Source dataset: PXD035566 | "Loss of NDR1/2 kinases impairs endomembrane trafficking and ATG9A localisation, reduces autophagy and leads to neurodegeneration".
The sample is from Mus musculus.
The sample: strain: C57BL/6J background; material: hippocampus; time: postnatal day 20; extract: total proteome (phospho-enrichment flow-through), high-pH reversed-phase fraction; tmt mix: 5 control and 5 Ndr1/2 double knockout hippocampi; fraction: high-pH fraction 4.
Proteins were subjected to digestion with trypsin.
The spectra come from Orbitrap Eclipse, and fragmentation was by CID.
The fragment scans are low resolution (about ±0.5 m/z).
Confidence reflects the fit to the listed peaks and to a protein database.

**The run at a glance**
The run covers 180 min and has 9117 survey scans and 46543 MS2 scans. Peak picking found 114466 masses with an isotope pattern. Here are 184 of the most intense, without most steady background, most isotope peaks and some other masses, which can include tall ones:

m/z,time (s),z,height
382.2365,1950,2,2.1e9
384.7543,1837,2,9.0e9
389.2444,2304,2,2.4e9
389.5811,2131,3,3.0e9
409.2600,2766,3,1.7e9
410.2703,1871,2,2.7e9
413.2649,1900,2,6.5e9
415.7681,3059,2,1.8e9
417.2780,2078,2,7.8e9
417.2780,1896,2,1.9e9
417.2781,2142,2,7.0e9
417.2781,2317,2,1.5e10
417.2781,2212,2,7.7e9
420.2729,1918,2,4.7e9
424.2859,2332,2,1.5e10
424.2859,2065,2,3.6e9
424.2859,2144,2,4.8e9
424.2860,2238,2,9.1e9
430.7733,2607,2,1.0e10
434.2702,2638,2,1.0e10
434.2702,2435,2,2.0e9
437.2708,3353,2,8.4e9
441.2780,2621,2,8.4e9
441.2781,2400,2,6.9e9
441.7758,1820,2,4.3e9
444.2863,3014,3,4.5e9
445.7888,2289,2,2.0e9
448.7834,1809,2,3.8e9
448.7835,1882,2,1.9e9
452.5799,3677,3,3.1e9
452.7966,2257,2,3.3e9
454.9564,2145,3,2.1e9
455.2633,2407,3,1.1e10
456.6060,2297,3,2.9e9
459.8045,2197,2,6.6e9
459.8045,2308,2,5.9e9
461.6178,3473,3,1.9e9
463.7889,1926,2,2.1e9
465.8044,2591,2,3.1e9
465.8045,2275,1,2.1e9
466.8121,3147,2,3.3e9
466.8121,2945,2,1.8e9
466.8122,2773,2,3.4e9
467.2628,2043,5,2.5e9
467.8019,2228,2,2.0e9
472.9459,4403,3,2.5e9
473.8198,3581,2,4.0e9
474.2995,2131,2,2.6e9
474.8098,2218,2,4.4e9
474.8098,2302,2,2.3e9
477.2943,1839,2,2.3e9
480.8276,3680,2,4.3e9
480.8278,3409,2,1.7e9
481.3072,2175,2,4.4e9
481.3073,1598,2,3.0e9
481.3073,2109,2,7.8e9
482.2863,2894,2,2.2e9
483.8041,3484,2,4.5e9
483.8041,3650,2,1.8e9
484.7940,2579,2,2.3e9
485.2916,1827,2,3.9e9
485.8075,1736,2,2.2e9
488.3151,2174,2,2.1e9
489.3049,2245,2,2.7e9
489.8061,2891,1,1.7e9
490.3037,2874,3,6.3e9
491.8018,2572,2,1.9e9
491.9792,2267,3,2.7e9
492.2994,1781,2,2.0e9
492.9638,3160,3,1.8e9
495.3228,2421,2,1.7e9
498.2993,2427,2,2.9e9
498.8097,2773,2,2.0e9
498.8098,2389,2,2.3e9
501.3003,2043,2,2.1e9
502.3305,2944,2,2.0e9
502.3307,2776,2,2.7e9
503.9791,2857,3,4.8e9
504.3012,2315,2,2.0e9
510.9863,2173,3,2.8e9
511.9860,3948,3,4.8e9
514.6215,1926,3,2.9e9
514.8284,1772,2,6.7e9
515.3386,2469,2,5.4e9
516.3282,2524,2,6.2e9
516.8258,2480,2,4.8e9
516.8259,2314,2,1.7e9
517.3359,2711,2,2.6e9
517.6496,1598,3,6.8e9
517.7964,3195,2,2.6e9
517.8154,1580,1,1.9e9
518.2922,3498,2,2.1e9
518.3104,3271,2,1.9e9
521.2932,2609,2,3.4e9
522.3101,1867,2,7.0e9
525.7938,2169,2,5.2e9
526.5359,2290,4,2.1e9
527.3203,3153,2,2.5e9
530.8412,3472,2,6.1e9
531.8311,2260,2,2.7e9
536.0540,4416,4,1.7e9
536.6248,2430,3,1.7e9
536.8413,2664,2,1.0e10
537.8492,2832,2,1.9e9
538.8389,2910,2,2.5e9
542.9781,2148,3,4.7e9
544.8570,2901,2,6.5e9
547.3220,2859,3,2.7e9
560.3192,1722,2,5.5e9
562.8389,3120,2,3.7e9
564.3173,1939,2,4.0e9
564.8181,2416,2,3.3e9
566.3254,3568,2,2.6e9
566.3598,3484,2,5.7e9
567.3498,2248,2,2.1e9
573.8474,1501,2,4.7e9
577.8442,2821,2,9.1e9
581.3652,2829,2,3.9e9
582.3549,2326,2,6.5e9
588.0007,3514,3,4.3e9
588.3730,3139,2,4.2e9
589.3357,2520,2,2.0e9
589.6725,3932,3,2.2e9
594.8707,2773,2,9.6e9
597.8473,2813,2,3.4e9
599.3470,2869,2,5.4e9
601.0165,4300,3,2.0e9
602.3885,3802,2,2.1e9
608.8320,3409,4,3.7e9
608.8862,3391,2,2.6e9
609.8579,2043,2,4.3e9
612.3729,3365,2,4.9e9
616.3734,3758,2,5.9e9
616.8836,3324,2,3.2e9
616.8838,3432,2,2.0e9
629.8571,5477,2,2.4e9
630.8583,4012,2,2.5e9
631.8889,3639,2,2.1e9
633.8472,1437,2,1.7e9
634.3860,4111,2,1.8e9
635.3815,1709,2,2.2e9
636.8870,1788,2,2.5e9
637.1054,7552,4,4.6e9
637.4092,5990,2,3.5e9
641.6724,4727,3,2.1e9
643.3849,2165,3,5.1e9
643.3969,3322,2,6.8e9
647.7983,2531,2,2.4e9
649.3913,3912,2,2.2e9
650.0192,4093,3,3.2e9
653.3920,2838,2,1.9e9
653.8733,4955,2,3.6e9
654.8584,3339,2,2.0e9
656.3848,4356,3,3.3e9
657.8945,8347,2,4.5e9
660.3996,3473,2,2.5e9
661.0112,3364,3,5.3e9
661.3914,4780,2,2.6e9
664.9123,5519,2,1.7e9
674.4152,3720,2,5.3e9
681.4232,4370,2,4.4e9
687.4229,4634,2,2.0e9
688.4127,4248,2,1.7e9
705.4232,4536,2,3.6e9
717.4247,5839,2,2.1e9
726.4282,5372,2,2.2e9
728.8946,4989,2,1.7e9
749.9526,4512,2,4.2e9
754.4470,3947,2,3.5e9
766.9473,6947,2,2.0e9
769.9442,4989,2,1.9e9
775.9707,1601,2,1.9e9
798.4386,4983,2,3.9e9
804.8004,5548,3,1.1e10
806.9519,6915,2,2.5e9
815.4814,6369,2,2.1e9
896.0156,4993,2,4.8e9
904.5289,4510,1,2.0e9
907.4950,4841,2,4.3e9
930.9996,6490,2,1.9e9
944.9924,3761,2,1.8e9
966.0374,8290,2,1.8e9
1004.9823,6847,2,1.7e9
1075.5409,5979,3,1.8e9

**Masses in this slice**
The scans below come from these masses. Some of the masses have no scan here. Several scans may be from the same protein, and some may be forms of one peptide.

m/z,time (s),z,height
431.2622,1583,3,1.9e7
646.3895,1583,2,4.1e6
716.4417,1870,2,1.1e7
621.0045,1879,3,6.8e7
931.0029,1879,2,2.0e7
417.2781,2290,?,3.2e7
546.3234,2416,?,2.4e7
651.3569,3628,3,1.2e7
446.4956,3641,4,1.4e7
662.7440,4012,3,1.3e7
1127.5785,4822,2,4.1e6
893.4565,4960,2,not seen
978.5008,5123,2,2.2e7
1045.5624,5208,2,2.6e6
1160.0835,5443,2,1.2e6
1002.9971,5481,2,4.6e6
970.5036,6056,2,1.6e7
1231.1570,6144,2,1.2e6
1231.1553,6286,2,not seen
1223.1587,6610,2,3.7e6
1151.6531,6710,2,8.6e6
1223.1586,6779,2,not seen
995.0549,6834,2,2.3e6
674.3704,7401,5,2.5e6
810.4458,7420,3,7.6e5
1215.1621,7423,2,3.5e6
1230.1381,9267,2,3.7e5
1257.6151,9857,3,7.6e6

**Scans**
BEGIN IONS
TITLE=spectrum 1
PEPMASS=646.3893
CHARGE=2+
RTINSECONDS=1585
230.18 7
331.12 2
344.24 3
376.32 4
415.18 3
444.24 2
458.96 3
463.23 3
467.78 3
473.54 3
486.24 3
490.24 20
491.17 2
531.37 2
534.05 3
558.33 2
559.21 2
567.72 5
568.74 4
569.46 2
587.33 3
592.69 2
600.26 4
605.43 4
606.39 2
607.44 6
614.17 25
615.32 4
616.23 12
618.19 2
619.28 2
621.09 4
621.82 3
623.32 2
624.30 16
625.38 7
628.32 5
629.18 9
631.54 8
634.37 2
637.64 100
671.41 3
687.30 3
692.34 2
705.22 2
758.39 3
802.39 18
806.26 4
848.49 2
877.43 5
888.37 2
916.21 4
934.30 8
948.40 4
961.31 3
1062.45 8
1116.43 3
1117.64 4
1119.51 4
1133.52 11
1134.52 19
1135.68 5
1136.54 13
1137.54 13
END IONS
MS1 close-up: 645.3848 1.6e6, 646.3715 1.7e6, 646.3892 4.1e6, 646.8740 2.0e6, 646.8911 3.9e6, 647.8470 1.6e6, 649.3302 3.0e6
Annotated peaks: 331.12 b1, 376.32 y1, 444.24 b2, 490.24 y2, 491.17 y2 isotope, 531.37 b3, 587.33 y3-H2O, 605.43 y3, 606.39 y3 isotope, 637.64 prec-H2O++, 687.30 b4, 802.39 b5, 848.49 y5
Putative peptide: [TMT6plex]-TISRDNK[TMT6plex] (confidence 95%)

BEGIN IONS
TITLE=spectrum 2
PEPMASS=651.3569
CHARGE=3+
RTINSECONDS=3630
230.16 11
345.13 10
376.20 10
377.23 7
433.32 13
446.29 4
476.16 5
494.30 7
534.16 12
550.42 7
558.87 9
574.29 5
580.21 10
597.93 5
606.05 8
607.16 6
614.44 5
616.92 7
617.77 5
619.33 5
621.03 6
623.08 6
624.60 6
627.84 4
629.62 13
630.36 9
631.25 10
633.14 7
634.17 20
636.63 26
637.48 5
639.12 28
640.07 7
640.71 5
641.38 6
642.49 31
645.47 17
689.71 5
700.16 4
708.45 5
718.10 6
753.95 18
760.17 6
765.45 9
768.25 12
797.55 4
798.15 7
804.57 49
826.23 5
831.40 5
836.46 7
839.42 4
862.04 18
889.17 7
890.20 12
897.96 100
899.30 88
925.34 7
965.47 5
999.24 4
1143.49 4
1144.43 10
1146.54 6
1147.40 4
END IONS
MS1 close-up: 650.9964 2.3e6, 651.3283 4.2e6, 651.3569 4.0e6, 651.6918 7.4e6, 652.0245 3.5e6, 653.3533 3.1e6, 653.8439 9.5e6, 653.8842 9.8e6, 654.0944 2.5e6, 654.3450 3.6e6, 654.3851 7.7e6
Annotated peaks: 345.13 b1, 376.20 y1, 433.32 y2, 446.29 b2, 494.30 b8++, 558.87 b9++, 574.29 b4, 580.21 y3, 631.25 b5, 642.49 b12-H2O++, 645.47 prec-H2O+++, 708.45 y5, 753.95 y14++, 765.45 y6, 804.57 y15++, 831.40 b7, 836.46 y7, 965.47 y8
Putative peptide: [TMT6plex]-DTGAGSIREAGGAFGK[TMT6plex] (confidence 99%)

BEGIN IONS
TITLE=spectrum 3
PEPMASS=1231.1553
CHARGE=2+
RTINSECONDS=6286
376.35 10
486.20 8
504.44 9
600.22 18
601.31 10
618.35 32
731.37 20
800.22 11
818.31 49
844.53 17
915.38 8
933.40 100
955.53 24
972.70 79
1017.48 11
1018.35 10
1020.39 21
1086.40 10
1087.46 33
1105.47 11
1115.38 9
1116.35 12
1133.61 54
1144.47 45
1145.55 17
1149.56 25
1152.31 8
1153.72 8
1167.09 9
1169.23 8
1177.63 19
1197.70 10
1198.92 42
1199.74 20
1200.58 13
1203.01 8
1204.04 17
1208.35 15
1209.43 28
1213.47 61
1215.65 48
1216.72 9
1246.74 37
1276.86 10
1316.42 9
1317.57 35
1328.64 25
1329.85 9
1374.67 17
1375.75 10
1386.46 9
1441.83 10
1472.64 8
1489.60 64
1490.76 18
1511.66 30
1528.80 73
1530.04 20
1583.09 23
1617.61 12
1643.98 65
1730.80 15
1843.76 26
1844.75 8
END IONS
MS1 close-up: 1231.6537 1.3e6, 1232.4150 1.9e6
Annotated peaks: 376.35 y1, 486.20 b2, 504.44 y2, 600.22 b3, 618.35 y3, 731.37 y4, 800.22 b4-H2O, 818.31 b4, 844.53 y5, 915.38 b5-H2O, 933.40 b5, 955.53 y6-NH3, 972.70 y6, 1020.39 b6, 1087.46 y7, 1105.47 a7, 1115.38 b7-H2O, 1116.35 b7-NH3, 1133.61 b7, 1144.47 y8, 1145.55 y8 isotope, 1215.65 y9, 1216.72 y9 isotope, 1246.74 b8, 1317.57 b9, 1328.64 y10, 1374.67 b10, 1375.75 b10 isotope, 1441.83 y11, 1472.64 b11-NH3, 1489.60 b11, 1490.76 b11 isotope, 1528.80 y12, 1617.61 b12, 1643.98 y13, 1730.80 b13, 1843.76 b14, 1844.75 b14 isotope
Putative peptide: [TMT6plex]-QQNW[Dioxidation]DSLIAGDQLINQK[TMT6plex] (confidence 90%)

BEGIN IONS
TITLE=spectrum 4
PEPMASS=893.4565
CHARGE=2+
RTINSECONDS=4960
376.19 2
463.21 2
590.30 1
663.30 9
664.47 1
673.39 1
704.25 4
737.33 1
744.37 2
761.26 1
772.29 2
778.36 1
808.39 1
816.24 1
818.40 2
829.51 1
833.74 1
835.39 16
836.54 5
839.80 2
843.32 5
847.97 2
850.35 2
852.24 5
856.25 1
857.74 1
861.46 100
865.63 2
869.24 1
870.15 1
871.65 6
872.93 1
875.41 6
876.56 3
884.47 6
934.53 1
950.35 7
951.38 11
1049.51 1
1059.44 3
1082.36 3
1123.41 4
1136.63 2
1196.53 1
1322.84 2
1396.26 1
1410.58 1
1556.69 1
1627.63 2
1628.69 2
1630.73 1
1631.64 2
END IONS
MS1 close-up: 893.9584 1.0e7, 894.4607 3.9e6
Annotated peaks: 376.19 y1, 463.21 y2, 663.30 y4, 664.47 y4 isotope, 778.36 y5, 835.39 y6, 836.54 y6 isotope, 884.47 prec-H2O++, 950.35 y7, 951.38 b6, 1123.41 b8, 1410.58 b11
Putative peptide: [TMT6plex]-SM[Oxidation]WSVN[Deamidated]GDSISK[TMT6plex] (confidence 85%); else [TMT6plex]-SMW[Oxidation]SVN[Deamidated]GDSISK[TMT6plex] (confidence 10%)
Positional isomers that this scan does not fully resolve.

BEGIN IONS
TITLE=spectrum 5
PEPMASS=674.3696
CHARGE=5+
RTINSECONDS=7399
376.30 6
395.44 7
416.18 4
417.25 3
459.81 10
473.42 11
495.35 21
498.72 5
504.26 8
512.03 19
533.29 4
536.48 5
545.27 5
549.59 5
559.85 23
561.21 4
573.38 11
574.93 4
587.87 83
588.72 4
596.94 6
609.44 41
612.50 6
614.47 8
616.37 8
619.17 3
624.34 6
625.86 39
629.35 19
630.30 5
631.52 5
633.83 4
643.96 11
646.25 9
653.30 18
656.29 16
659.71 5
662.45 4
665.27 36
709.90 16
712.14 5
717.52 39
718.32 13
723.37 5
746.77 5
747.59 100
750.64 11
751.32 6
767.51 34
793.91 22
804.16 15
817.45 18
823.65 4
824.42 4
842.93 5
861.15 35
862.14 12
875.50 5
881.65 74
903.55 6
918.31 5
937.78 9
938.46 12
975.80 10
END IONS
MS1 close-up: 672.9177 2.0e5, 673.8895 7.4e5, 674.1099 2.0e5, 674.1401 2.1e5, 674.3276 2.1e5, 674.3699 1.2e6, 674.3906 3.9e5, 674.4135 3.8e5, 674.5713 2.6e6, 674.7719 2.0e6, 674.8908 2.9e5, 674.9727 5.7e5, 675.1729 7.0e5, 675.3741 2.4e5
Annotated peaks: 376.30 y1, 459.81 y5++, 495.35 y6++, 504.26 y2, 512.03 b7++ or b12+++, 533.29 b3, 559.85 y7++, 609.44 y8++, 625.86 b15+++, 653.30 b10++ or b4-NH3, 709.90 b11++, 747.59 y10++, 767.51 b12++, 793.91 b19+++, 804.16 y11++, 881.65 b14++, 938.46 b15++, 975.80 y14++
Putative peptide: [TMT6plex]-TSDHRPVVALIDIDIFEVEAEERQK[TMT6plex] (confidence 99%)

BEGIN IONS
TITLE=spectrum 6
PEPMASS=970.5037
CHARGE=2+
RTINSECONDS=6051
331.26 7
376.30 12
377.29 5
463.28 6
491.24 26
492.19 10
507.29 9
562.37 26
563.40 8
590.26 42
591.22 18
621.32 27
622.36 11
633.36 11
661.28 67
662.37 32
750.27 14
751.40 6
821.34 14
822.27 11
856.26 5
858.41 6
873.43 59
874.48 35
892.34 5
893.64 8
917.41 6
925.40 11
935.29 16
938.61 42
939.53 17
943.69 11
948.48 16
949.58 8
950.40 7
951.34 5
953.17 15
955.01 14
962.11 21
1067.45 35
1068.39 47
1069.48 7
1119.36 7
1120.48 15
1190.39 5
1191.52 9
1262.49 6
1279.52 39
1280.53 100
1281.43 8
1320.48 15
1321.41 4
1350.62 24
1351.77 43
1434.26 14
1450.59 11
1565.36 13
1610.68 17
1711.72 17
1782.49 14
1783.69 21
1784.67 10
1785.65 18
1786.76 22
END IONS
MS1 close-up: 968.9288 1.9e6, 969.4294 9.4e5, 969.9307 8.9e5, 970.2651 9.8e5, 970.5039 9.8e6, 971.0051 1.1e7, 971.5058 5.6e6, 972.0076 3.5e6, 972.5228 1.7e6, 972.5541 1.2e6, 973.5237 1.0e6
Annotated peaks: 331.26 b1, 376.30 y1, 463.28 a2, 491.24 b2, 492.19 b2 isotope, 507.29 y2, 562.37 a3, 590.26 b3, 591.22 b3 isotope, 621.32 y3, 622.36 y3 isotope, 633.36 a4, 661.28 b4, 662.37 b4 isotope, 750.27 y4, 751.40 y4 isotope, 821.34 y5, 856.26 b6-NH3, 873.43 b6, 874.48 b6 isotope, 1067.45 y7, 1119.36 b8, 1190.39 b9, 1262.49 y9-NH3, 1279.52 y9, 1350.62 y10
Putative peptide: [TMT6plex]-TC[Carbamidomethyl]VAPDVFAENMK[TMT6plex] (confidence 99%)

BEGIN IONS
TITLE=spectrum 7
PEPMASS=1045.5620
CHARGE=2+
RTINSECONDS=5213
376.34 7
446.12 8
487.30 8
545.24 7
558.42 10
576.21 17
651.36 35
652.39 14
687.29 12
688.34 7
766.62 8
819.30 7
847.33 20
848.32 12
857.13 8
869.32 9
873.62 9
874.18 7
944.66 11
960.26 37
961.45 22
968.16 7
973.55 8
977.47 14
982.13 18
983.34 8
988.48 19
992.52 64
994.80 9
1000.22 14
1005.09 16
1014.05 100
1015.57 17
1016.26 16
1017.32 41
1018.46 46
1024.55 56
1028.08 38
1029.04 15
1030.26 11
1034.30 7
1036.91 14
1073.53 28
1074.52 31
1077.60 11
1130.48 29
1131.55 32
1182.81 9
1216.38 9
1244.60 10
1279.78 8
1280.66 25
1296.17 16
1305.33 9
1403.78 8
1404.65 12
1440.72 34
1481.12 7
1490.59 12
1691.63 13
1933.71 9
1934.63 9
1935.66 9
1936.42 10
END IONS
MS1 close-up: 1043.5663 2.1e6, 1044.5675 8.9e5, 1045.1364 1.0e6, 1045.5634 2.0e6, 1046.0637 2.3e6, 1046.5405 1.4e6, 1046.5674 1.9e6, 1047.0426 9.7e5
Annotated peaks: 376.34 y1, 487.30 b3, 558.42 b4, 651.36 y4, 652.39 y4 isotope, 687.29 b5, 819.30 a6, 847.33 b6, 848.32 b6 isotope, 960.26 b7, 961.45 b7 isotope, 1017.32 b8, 1073.53 y8, 1130.48 y9, 1403.78 y11
Putative peptide: [TMT6plex]-AVSAEC[Carbamidomethyl]LGPPLDSSTK[TMT6plex] (confidence 99%)

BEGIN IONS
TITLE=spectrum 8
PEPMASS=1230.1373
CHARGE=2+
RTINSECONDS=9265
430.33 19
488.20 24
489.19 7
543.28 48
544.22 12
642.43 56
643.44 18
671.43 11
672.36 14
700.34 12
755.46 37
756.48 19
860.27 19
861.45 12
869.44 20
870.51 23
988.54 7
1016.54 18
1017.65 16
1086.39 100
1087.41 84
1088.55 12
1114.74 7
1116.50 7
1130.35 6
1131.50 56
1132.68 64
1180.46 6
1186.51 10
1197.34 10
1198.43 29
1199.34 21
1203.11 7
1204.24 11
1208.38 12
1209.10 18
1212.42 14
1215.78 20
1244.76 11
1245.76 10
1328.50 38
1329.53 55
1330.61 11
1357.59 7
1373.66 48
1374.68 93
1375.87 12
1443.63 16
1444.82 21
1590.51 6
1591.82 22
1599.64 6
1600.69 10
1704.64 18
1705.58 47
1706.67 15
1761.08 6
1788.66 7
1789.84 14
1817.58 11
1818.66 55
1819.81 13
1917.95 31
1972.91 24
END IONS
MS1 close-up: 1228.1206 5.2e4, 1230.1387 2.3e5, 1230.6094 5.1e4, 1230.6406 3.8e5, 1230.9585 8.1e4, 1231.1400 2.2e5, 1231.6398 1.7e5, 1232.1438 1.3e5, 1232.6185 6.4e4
Annotated peaks: 430.33 b2, 488.20 y4, 489.19 y4 isotope, 543.28 b3, 544.22 b3 isotope, 642.43 b4, 643.44 b4 isotope, 700.34 y6, 755.46 b5, 756.48 b5 isotope, 860.27 y7, 861.45 y7 isotope, 869.44 b6, 988.54 a7, 1016.54 b7, 1086.39 y9, 1087.41 y9 isotope, 1114.74 b8-NH3, 1131.50 b8, 1197.34 y10-H2O, 1198.43 y10-NH3, 1199.34 y10-NH3 isotope, 1244.76 b9, 1245.76 b9 isotope, 1328.50 y11, 1373.66 b10, 1443.63 y12, 1590.51 y13, 1599.64 b12, 1704.64 y14
Putative peptide: [TMT6plex]-SLLVINFDLEPEC[Carbamidomethyl]PDAELR (confidence 99%)

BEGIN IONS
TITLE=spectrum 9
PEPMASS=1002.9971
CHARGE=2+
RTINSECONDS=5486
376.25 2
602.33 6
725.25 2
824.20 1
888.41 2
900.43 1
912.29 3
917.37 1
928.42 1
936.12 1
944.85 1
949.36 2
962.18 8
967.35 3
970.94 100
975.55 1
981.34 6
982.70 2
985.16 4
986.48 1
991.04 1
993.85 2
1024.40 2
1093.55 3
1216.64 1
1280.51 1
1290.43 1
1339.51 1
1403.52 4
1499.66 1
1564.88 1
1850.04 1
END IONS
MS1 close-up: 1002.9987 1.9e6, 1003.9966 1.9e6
Annotated peaks: 725.25 y6, 981.34 b6, 1280.51 b9
Putative peptide: [TMT6plex]-FAM[Oxidation]EQESLVSTYAQR (confidence 60%); else something unlisted (confidence 40%)

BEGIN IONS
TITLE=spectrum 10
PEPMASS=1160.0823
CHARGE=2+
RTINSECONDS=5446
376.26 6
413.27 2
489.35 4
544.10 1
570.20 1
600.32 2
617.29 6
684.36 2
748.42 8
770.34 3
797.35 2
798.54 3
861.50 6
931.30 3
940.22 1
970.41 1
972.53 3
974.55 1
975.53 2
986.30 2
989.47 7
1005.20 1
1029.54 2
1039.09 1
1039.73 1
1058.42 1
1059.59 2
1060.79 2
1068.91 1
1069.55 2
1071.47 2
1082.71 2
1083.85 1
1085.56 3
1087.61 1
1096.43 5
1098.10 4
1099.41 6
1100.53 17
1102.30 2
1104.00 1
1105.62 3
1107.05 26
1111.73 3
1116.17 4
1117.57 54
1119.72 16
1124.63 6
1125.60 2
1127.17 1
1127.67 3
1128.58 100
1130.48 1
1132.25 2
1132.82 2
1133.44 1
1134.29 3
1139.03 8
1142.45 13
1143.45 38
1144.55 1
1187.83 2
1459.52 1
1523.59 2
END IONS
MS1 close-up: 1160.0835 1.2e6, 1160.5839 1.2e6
Annotated peaks: 376.26 y1, 617.29 y3-NH3, 797.35 b5
Putative peptide: [TMT6plex]-VLQNLSTM[Oxidation]EC[Carbamidomethyl]YTEEK[TMT6plex] (confidence 90%)

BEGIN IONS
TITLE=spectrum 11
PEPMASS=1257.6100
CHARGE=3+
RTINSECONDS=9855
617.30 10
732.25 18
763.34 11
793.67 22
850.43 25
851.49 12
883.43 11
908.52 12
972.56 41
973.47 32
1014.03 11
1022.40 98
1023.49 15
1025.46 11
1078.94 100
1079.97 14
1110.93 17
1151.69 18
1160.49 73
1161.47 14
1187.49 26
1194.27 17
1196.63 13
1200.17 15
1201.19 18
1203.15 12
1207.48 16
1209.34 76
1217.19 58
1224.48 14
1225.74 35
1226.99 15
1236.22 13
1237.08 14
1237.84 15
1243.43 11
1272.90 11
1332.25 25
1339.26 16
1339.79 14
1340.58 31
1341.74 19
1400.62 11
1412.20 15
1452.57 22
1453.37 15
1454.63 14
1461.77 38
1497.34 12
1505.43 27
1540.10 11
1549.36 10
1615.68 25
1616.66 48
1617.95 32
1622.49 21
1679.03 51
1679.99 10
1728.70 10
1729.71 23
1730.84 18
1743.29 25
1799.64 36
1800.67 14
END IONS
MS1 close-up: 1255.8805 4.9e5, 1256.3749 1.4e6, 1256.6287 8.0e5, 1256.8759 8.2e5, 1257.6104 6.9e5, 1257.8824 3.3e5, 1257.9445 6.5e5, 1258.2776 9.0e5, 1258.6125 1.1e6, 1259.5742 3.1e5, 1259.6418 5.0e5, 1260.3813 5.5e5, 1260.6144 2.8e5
Annotated peaks: 617.30 b4, 732.25 b5, 763.34 y6, 850.43 y7, 851.49 y7 isotope, 908.52 b15++, 972.56 b16++, 1022.40 b17++, 1025.46 b8, 1078.94 b18++, 1160.49 b19++, 1224.48 y10, 1340.58 b11-NH3, 1341.74 b11-NH3 isotope, 1452.57 y12, 1453.37 y12 isotope, 1615.68 y13, 1728.70 y14, 1743.29 y30++
Putative peptide: [TMT6plex]-GTNDDGHVANFVETEQVIYLDDC[Carbamidomethyl]VSSFIQIR (confidence 99%)

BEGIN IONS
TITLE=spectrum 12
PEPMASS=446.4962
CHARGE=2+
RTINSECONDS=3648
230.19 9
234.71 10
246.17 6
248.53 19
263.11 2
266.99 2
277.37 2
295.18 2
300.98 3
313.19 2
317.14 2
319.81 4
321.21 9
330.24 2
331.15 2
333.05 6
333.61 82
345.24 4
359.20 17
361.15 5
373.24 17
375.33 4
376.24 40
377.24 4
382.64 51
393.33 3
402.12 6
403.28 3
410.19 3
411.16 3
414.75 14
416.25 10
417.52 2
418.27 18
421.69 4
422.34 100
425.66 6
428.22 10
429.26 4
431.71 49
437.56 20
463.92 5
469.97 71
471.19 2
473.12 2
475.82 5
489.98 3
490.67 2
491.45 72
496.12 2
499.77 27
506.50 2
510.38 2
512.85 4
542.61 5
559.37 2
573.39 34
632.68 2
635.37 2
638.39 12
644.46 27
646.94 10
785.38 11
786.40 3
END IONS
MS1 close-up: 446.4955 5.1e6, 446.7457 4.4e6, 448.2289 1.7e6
Annotated peaks: none made
Putative peptide: unidentified

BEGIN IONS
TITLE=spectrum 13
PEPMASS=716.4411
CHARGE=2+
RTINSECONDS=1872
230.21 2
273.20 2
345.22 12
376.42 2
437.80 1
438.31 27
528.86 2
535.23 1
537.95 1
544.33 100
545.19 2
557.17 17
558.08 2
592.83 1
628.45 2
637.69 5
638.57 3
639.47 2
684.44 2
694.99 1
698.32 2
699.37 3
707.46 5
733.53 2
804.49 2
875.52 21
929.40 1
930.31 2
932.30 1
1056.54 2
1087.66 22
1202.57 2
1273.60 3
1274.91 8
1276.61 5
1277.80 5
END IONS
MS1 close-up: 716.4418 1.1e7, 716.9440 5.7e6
Annotated peaks: 345.22 b1, 376.42 y1, 438.31 y4++, 544.33 y6++, 557.17 b3, 558.08 b3 isotope, 628.45 b4, 699.37 b5, 707.46 prec-H2O++, 733.53 y2, 875.52 y4, 1056.54 b6, 1087.66 y6
Putative peptide: [TMT6plex]-DPDAAK[TMT6plex]K[TMT6plex] (confidence 99%)

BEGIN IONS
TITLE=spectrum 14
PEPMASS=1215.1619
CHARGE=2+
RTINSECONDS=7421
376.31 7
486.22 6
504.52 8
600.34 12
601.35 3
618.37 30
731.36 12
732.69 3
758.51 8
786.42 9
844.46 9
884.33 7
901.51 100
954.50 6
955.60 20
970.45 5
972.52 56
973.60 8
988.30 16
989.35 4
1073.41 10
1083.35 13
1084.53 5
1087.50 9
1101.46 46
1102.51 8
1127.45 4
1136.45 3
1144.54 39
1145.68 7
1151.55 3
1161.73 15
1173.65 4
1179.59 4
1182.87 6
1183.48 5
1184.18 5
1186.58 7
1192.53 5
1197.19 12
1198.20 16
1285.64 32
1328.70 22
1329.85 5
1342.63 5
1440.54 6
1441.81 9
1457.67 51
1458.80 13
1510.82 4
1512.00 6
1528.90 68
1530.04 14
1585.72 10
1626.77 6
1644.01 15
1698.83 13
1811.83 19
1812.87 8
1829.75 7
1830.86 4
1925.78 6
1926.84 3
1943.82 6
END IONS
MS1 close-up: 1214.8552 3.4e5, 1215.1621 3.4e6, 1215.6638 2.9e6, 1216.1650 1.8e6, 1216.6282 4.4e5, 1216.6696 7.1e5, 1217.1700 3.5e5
Relative to scan 3, this peptide measures about 31.99 Da lighter. Shared peaks include that scan's y5, y6, y7, y8, y10, y11, y12 and y13. Shifted by that mass: scan 3's b4 to 786.42, b5 to 901.51, b6 to 988.30, b7 to 1101.46, b9 to 1285.64.
Annotated peaks: 376.31 y1, 600.34 b3 or y3-H2O, 618.37 y3, 731.36 y4, 786.42 b4, 844.46 y5, 884.33 b5-NH3, 901.51 b5, 954.50 y6-H2O, 955.60 y6-NH3, 970.45 b6-H2O, 972.52 y6, 973.60 y6 isotope, 988.30 b6, 989.35 b6 isotope, 1073.41 a7, 1083.35 b7-H2O, 1087.50 y7, 1101.46 b7, 1102.51 b7 isotope, 1144.54 y8, 1145.68 y8 isotope, 1186.58 a8, 1285.64 b9, 1328.70 y10, 1329.85 y10 isotope, 1342.63 b10, 1440.54 b11-NH3, 1441.81 y11, 1457.67 b11, 1458.80 b11 isotope, 1510.82 y12-H2O, 1528.90 y12, 1530.04 y12 isotope, 1585.72 b12, 1626.77 y13-NH3, 1644.01 y13, 1698.83 b13, 1811.83 b14
Putative peptide: [TMT6plex]-QQNWDSLIAGDQLINQK[TMT6plex] (confidence 99%)

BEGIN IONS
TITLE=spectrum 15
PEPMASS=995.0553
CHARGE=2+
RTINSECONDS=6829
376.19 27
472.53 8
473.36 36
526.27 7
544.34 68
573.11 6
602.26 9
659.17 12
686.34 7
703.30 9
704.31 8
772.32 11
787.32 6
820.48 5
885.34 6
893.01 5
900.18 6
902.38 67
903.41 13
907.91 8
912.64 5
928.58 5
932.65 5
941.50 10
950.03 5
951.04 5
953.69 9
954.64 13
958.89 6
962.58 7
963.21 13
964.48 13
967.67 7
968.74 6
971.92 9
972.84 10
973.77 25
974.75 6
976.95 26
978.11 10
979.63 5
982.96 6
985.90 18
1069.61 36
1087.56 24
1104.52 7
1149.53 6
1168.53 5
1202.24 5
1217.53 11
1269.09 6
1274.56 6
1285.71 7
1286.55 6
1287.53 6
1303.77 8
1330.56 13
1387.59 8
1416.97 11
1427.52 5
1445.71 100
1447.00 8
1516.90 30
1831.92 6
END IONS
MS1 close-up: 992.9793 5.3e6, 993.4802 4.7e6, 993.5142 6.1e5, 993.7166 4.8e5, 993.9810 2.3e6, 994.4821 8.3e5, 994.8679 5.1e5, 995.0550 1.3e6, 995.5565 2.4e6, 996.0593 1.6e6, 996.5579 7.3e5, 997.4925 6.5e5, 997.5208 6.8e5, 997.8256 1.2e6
Annotated peaks: 376.19 y1, 473.36 y2, 526.27 y3-H2O, 544.34 y3, 573.11 b3, 602.26 y8++, 659.17 y4, 686.34 b4, 772.32 y5, 787.32 b5, 902.38 b6, 903.41 b6 isotope, 985.90 prec-H2O++, 1087.56 y7, 1104.52 b7, 1217.53 b8, 1285.71 y9-H2O, 1303.77 y9, 1330.56 b9, 1416.97 y10, 1427.52 b10-H2O, 1445.71 b10, 1516.90 b11
Putative peptide: [TMT6plex]-NQTLTDW[Oxidation]LLDAPK[TMT6plex] (confidence 90%)

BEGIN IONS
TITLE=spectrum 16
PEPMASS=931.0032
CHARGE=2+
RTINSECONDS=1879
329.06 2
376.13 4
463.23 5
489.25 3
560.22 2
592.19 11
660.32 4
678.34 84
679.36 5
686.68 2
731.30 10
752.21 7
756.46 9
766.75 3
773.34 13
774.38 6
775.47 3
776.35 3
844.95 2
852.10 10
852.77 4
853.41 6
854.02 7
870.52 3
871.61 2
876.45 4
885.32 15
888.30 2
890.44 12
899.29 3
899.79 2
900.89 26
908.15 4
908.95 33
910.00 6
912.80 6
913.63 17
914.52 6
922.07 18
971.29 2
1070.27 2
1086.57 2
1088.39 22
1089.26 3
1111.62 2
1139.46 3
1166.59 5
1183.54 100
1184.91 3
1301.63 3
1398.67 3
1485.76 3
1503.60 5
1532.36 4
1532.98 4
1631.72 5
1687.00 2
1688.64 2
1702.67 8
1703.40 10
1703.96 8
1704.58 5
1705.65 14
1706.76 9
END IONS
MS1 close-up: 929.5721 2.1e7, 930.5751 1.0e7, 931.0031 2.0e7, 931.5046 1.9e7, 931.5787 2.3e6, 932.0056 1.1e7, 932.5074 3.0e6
Annotated peaks: 329.06 b1, 376.13 y1, 463.23 y2, 489.25 b2, 560.22 b3, 592.19 b9++, 660.32 y4-H2O, 678.34 y4, 679.36 y4 isotope, 756.46 b5-NH3, 766.75 y12++, 773.34 b5, 774.38 b5 isotope, 853.41 b6-NH3, 870.52 b6, 890.44 y6, 922.07 prec-H2O++, 1088.39 y8, 1089.26 y8 isotope, 1166.59 b9-NH3, 1183.54 b9, 1301.63 y10, 1398.67 b11, 1485.76 b12
Putative peptide: [TMT6plex]-VC[Carbamidomethyl]AGRPTPDSQSK[TMT6plex] (confidence 99%)

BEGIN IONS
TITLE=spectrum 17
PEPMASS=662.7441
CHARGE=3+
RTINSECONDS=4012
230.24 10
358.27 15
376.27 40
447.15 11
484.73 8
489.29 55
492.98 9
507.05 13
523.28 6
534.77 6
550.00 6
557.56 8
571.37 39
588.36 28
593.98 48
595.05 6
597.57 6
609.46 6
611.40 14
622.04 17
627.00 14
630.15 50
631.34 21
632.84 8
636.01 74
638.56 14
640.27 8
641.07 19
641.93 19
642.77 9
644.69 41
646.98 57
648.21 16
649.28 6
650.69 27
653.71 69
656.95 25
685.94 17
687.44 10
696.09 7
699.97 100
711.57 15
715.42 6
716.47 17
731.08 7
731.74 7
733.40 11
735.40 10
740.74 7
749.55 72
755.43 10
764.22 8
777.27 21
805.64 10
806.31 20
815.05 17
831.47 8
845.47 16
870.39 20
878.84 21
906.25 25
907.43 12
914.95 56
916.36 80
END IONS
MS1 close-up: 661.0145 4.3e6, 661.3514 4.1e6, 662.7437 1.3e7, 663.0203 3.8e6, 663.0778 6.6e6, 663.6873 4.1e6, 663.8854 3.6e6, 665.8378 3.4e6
Annotated peaks: 376.27 y1, 489.29 y2, 507.05 b5++, 571.37 b6++, 588.36 y3, 627.00 b7-H2O++, 636.01 b7++, 656.95 prec-H2O+++, 687.44 a2, 699.97 b8++, 715.42 b2, 716.47 y4, 749.55 b9++, 815.05 y10++, 845.47 y5
Putative peptide: [TMT6plex]-QK[TMT6plex]PSLEEQVIK[TMT6plex] (confidence 99%)

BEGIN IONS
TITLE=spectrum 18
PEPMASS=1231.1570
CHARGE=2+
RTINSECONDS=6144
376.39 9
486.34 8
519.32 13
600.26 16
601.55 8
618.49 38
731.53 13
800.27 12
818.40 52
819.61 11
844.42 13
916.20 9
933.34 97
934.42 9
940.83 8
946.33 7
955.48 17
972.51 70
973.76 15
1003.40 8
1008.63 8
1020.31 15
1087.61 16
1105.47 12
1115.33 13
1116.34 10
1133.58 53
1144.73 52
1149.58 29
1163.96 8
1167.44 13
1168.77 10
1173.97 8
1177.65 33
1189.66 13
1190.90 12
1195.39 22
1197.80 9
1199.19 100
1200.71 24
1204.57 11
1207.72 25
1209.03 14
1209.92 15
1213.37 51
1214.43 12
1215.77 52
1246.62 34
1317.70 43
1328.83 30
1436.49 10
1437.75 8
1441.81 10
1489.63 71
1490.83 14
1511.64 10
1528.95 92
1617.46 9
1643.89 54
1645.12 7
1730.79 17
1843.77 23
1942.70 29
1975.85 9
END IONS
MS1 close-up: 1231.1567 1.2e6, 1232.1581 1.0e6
Same precursor as scan 3, but 2 min earlier. Recurring here: that scan's y6, y7, y8, y9, y10, y11, y12 and y13.
Annotated peaks: 376.39 y1, 486.34 b2 or y2-H2O, 600.26 b3, 618.49 y3, 731.53 y4, 800.27 b4-H2O, 818.40 b4, 844.42 y5, 933.34 b5, 934.42 b5 isotope, 955.48 y6-NH3, 972.51 y6, 1003.40 b6-NH3, 1020.31 b6, 1087.61 y7, 1105.47 a7, 1133.58 b7, 1144.73 y8, 1215.77 y9, 1246.62 b8, 1317.70 b9, 1328.83 y10, 1441.81 y11, 1489.63 b11, 1528.95 y12, 1643.89 y13, 1730.79 b13, 1843.77 b14, 1975.85 y15
Putative peptide: [TMT6plex]-QQNW[Dioxidation]DSLIAGDQLINQK[TMT6plex] (confidence 90%)

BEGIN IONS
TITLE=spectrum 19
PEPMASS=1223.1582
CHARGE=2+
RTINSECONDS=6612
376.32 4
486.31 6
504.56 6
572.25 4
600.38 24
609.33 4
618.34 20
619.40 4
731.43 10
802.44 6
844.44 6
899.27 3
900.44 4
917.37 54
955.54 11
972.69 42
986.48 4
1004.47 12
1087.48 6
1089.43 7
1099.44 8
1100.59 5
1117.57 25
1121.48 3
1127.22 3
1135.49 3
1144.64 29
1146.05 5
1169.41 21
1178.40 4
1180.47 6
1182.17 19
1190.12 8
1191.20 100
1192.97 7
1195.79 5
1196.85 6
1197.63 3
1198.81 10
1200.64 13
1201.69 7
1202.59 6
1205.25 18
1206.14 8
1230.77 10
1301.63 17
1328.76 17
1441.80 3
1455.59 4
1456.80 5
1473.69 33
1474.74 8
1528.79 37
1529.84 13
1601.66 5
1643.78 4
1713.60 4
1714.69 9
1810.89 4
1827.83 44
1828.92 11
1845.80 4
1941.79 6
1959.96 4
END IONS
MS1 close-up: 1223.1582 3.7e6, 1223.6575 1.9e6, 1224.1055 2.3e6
Against scan 14, the neutral mass is about 15.99 Da heavier. Shared peaks include scan 14's y5, y6, y7, y8, y10, y11, y12 and y13. Shifted by that mass: scan 14's b4 to 802.44, b5 to 917.37, b6 to 1004.47, b7 to 1117.57, b9 to 1301.63.
Annotated peaks: 376.32 y1, 572.25 a3, 600.38 b3 or y3-H2O, 618.34 y3, 619.40 y3 isotope, 731.43 y4, 802.44 b4, 844.44 y5, 899.27 b5-H2O, 900.44 b5-NH3, 917.37 b5, 955.54 y6-NH3, 972.69 y6, 986.48 b6-H2O, 1004.47 b6, 1087.48 y7, 1089.43 a7, 1099.44 b7-H2O, 1117.57 b7, 1144.64 y8, 1230.77 b8, 1301.63 b9, 1328.76 y10, 1441.80 y11, 1455.59 b11-H2O, 1456.80 b11-NH3, 1473.69 b11, 1474.74 b11 isotope, 1528.79 y12, 1529.84 y12 isotope, 1601.66 b12, 1643.78 y13, 1714.69 b13, 1810.89 b14-NH3, 1827.83 b14, 1959.96 y15
Putative peptide: [TMT6plex]-QQNW[Oxidation]DSLIAGDQLINQK[TMT6plex] (confidence 90%)

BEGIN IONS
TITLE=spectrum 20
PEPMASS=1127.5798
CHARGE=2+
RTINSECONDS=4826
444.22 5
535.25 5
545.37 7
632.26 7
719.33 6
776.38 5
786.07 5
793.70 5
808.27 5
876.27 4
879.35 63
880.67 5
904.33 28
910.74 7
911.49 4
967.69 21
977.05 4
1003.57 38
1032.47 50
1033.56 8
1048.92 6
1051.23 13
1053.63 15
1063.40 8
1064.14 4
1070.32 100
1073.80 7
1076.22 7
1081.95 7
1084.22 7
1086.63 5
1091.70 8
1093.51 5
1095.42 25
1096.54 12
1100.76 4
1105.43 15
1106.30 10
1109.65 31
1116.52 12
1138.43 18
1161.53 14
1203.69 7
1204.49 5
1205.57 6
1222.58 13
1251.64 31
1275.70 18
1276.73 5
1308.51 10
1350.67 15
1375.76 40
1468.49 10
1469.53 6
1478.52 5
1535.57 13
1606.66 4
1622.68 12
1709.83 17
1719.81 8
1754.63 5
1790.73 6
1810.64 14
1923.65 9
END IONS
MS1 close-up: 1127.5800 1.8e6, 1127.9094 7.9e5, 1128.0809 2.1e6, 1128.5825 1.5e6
Annotated peaks: 444.22 b2, 535.25 y5, 545.37 b3, 632.26 b4, 719.33 b5, 776.38 b6, 808.27 y7, 876.27 a7, 879.35 y8, 904.33 b7, 1003.57 b8, 1051.23 y10, 1116.52 b9, 1138.43 y11, 1203.69 b10, 1204.49 b10 isotope, 1251.64 y12, 1350.67 y13, 1375.76 b12, 1478.52 y14, 1535.57 y15, 1606.66 b14, 1622.68 y16, 1709.83 y17, 1719.81 b15, 1790.73 b16, 1810.64 y18, 1923.65 y19
Putative peptide: [TMT6plex]-TLTSSGQVISGDAC[Carbamidomethyl]IATSTR (confidence 99%)

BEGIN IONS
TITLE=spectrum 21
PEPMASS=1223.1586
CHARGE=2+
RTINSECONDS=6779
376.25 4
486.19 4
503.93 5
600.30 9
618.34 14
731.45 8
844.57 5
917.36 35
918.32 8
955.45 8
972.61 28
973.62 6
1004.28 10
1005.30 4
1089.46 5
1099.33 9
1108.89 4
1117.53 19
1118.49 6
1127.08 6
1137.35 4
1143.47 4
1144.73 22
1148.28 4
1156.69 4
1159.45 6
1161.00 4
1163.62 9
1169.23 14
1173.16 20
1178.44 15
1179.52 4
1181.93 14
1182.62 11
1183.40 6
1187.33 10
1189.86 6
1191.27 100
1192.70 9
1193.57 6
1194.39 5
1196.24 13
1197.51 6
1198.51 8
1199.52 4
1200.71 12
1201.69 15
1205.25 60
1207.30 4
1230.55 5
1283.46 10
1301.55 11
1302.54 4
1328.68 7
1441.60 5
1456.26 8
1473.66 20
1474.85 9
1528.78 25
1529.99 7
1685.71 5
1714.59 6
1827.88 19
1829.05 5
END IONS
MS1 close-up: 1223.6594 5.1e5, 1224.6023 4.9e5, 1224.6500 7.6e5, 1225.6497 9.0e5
Same precursor as scan 19, but 3 min later. The peaks in common include scan 19's y1, y3, y4, y5, y6, y8, y10 and y12.
Annotated peaks: 376.25 y1, 486.19 b2, 600.30 b3, 618.34 y3, 731.45 y4, 844.57 y5, 917.36 b5, 918.32 b5 isotope, 955.45 y6-NH3, 972.61 y6, 973.62 y6 isotope, 1004.28 b6, 1005.30 b6 isotope, 1089.46 a7, 1117.53 b7, 1118.49 b7 isotope, 1144.73 y8, 1230.55 b8, 1301.55 b9, 1302.54 b9 isotope, 1328.68 y10, 1473.66 b11, 1474.85 b11 isotope, 1528.78 y12, 1827.88 b14, 1829.05 b14 isotope
Putative peptide: [TMT6plex]-QQNW[Oxidation]DSLIAGDQLINQK[TMT6plex] (confidence 75%); else something unlisted (confidence 25%)

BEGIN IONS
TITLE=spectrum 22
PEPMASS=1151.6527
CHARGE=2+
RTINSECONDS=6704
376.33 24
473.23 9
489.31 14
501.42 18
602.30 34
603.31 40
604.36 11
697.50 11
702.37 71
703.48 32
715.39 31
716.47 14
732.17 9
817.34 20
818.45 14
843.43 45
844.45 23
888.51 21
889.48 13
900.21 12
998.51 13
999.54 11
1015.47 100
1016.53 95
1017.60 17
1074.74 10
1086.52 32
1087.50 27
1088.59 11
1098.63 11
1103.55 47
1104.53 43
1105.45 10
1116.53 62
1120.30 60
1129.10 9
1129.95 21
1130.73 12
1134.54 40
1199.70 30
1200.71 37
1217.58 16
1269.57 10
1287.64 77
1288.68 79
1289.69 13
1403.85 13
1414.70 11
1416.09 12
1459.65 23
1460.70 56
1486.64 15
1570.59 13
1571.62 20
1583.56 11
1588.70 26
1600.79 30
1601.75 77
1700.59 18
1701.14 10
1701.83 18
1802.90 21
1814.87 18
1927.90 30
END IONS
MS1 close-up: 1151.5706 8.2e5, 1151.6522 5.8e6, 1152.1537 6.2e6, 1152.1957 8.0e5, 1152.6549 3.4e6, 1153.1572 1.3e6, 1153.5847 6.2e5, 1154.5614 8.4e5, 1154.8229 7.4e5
Annotated peaks: 376.33 y1, 473.23 a3, 489.31 y2, 501.42 b3, 602.30 b4, 603.31 y3, 604.36 y3 isotope, 697.50 b5-H2O, 702.37 y4, 703.48 y4 isotope, 715.39 b5, 716.47 b5 isotope, 817.34 y5, 818.45 y5 isotope, 843.43 b6, 844.45 b6 isotope, 888.51 y6, 889.48 y6 isotope, 998.51 b8-NH3 or y7-H2O, 1015.47 b8, 1016.53 y7, 1017.60 y7 isotope, 1086.52 b9, 1087.50 b9 isotope, 1103.55 y8, 1199.70 b10, 1269.57 b11-NH3, 1287.64 y10, 1414.70 b12, 1459.65 y12, 1600.79 b14
Putative peptide: [TMT6plex]-GTLTLQGDALSQADVNLK[TMT6plex] (confidence 99%)

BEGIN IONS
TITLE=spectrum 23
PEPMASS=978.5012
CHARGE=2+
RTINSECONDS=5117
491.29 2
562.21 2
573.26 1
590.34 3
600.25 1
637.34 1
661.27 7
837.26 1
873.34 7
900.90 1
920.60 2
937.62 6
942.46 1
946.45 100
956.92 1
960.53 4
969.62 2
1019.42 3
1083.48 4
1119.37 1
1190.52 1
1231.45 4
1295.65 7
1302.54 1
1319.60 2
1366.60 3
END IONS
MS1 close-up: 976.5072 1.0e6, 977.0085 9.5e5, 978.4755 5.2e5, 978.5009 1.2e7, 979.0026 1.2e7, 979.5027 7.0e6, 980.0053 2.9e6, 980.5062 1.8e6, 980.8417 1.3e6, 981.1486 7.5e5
Relative to scan 6, the neutral mass is about 16.00 Da heavier. The peaks in common include that scan's b2, b3, b4, b6 and b9. Moved by the same mass: scan 6's y3 to 637.34, y5 to 837.26, y7 to 1083.48, y9 to 1295.65, y10 to 1366.60.
Annotated peaks: 491.29 b2, 562.21 a3, 590.34 b3, 637.34 y3, 661.27 b4, 837.26 y5, 873.34 b6, 1083.48 y7, 1190.52 b9, 1295.65 y9, 1319.60 b10, 1366.60 y10
Putative peptide: [TMT6plex]-TC[Carbamidomethyl]VAPDVFAENM[Oxidation]K[TMT6plex] (confidence 99%)

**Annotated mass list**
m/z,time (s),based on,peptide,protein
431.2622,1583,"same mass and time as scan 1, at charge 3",[TMT6plex]-TISRDNK[TMT6plex],Synj1
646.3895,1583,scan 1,[TMT6plex]-TISRDNK[TMT6plex],Synj1
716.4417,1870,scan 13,[TMT6plex]-DPDAAK[TMT6plex]K[TMT6plex],Cplx1
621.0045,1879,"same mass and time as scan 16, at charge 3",[TMT6plex]-VC[Carbamidomethyl]AGRPTPDSQSK[TMT6plex],Synj1
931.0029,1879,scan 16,[TMT6plex]-VC[Carbamidomethyl]AGRPTPDSQSK[TMT6plex],Synj1
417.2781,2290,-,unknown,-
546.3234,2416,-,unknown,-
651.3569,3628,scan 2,[TMT6plex]-DTGAGSIREAGGAFGK[TMT6plex],Atp5if1
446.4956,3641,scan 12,unknown,-
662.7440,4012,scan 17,[TMT6plex]-QK[TMT6plex]PSLEEQVIK[TMT6plex],Ktn1
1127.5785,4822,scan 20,[TMT6plex]-TLTSSGQVISGDAC[Carbamidomethyl]IATSTR,Kif21b
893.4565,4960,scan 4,[TMT6plex]-SM[Oxidation]WSVN[Deamidated]GDSISK[TMT6plex] (site uncertain),Synj1
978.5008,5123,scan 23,[TMT6plex]-TC[Carbamidomethyl]VAPDVFAENM[Oxidation]K[TMT6plex],Hmgcs1
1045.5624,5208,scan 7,[TMT6plex]-AVSAEC[Carbamidomethyl]LGPPLDSSTK[TMT6plex],Kif21b
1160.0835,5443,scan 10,[TMT6plex]-VLQNLSTM[Oxidation]EC[Carbamidomethyl]YTEEK[TMT6plex],Kif21b
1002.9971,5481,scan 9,[TMT6plex]-FAM[Oxidation]EQESLVSTYAQR (uncertain),"Sphkap, if the peptide is right"
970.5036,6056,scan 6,[TMT6plex]-TC[Carbamidomethyl]VAPDVFAENMK[TMT6plex],Hmgcs1
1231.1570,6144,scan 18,[TMT6plex]-QQNW[Dioxidation]DSLIAGDQLINQK[TMT6plex],Synj1
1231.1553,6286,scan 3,[TMT6plex]-QQNW[Dioxidation]DSLIAGDQLINQK[TMT6plex],Synj1
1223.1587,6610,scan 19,[TMT6plex]-QQNW[Oxidation]DSLIAGDQLINQK[TMT6plex],Synj1
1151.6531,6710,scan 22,[TMT6plex]-GTLTLQGDALSQADVNLK[TMT6plex],Rogdi
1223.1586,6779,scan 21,[TMT6plex]-QQNW[Oxidation]DSLIAGDQLINQK[TMT6plex] (uncertain),"Synj1, if the peptide is right"
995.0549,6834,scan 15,[TMT6plex]-NQTLTDW[Oxidation]LLDAPK[TMT6plex],Synj1
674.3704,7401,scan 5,[TMT6plex]-TSDHRPVVALIDIDIFEVEAEERQK[TMT6plex],Synj1
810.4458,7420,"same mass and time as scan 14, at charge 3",[TMT6plex]-QQNWDSLIAGDQLINQK[TMT6plex],Synj1
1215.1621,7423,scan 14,[TMT6plex]-QQNWDSLIAGDQLINQK[TMT6plex],Synj1
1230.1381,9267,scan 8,[TMT6plex]-SLLVINFDLEPEC[Carbamidomethyl]PDAELR,Sphkap
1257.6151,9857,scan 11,[TMT6plex]-GTNDDGHVANFVETEQVIYLDDC[Carbamidomethyl]VSSFIQIR,Synj1

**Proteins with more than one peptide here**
- Scans 1, 3, 4, 5, 11, 14, 15, 16, 18 and 19: 7 peptides of Synaptojanin-1 (Synj1, Q8CHC4). These scans cover residues 220-250, 427-438, 555-567, 618-624, 748-764, 856-880 and 1211-1223 of its 1574 residues. Scan 21 may belong here too.
- Scans 7, 10 and 20: 3 peptides of Kinesin-like protein KIF21B (Kif21b, Q9QXL1). These scans cover residues 689-703, 1148-1163 and 1387-1406 of its 1668 residues.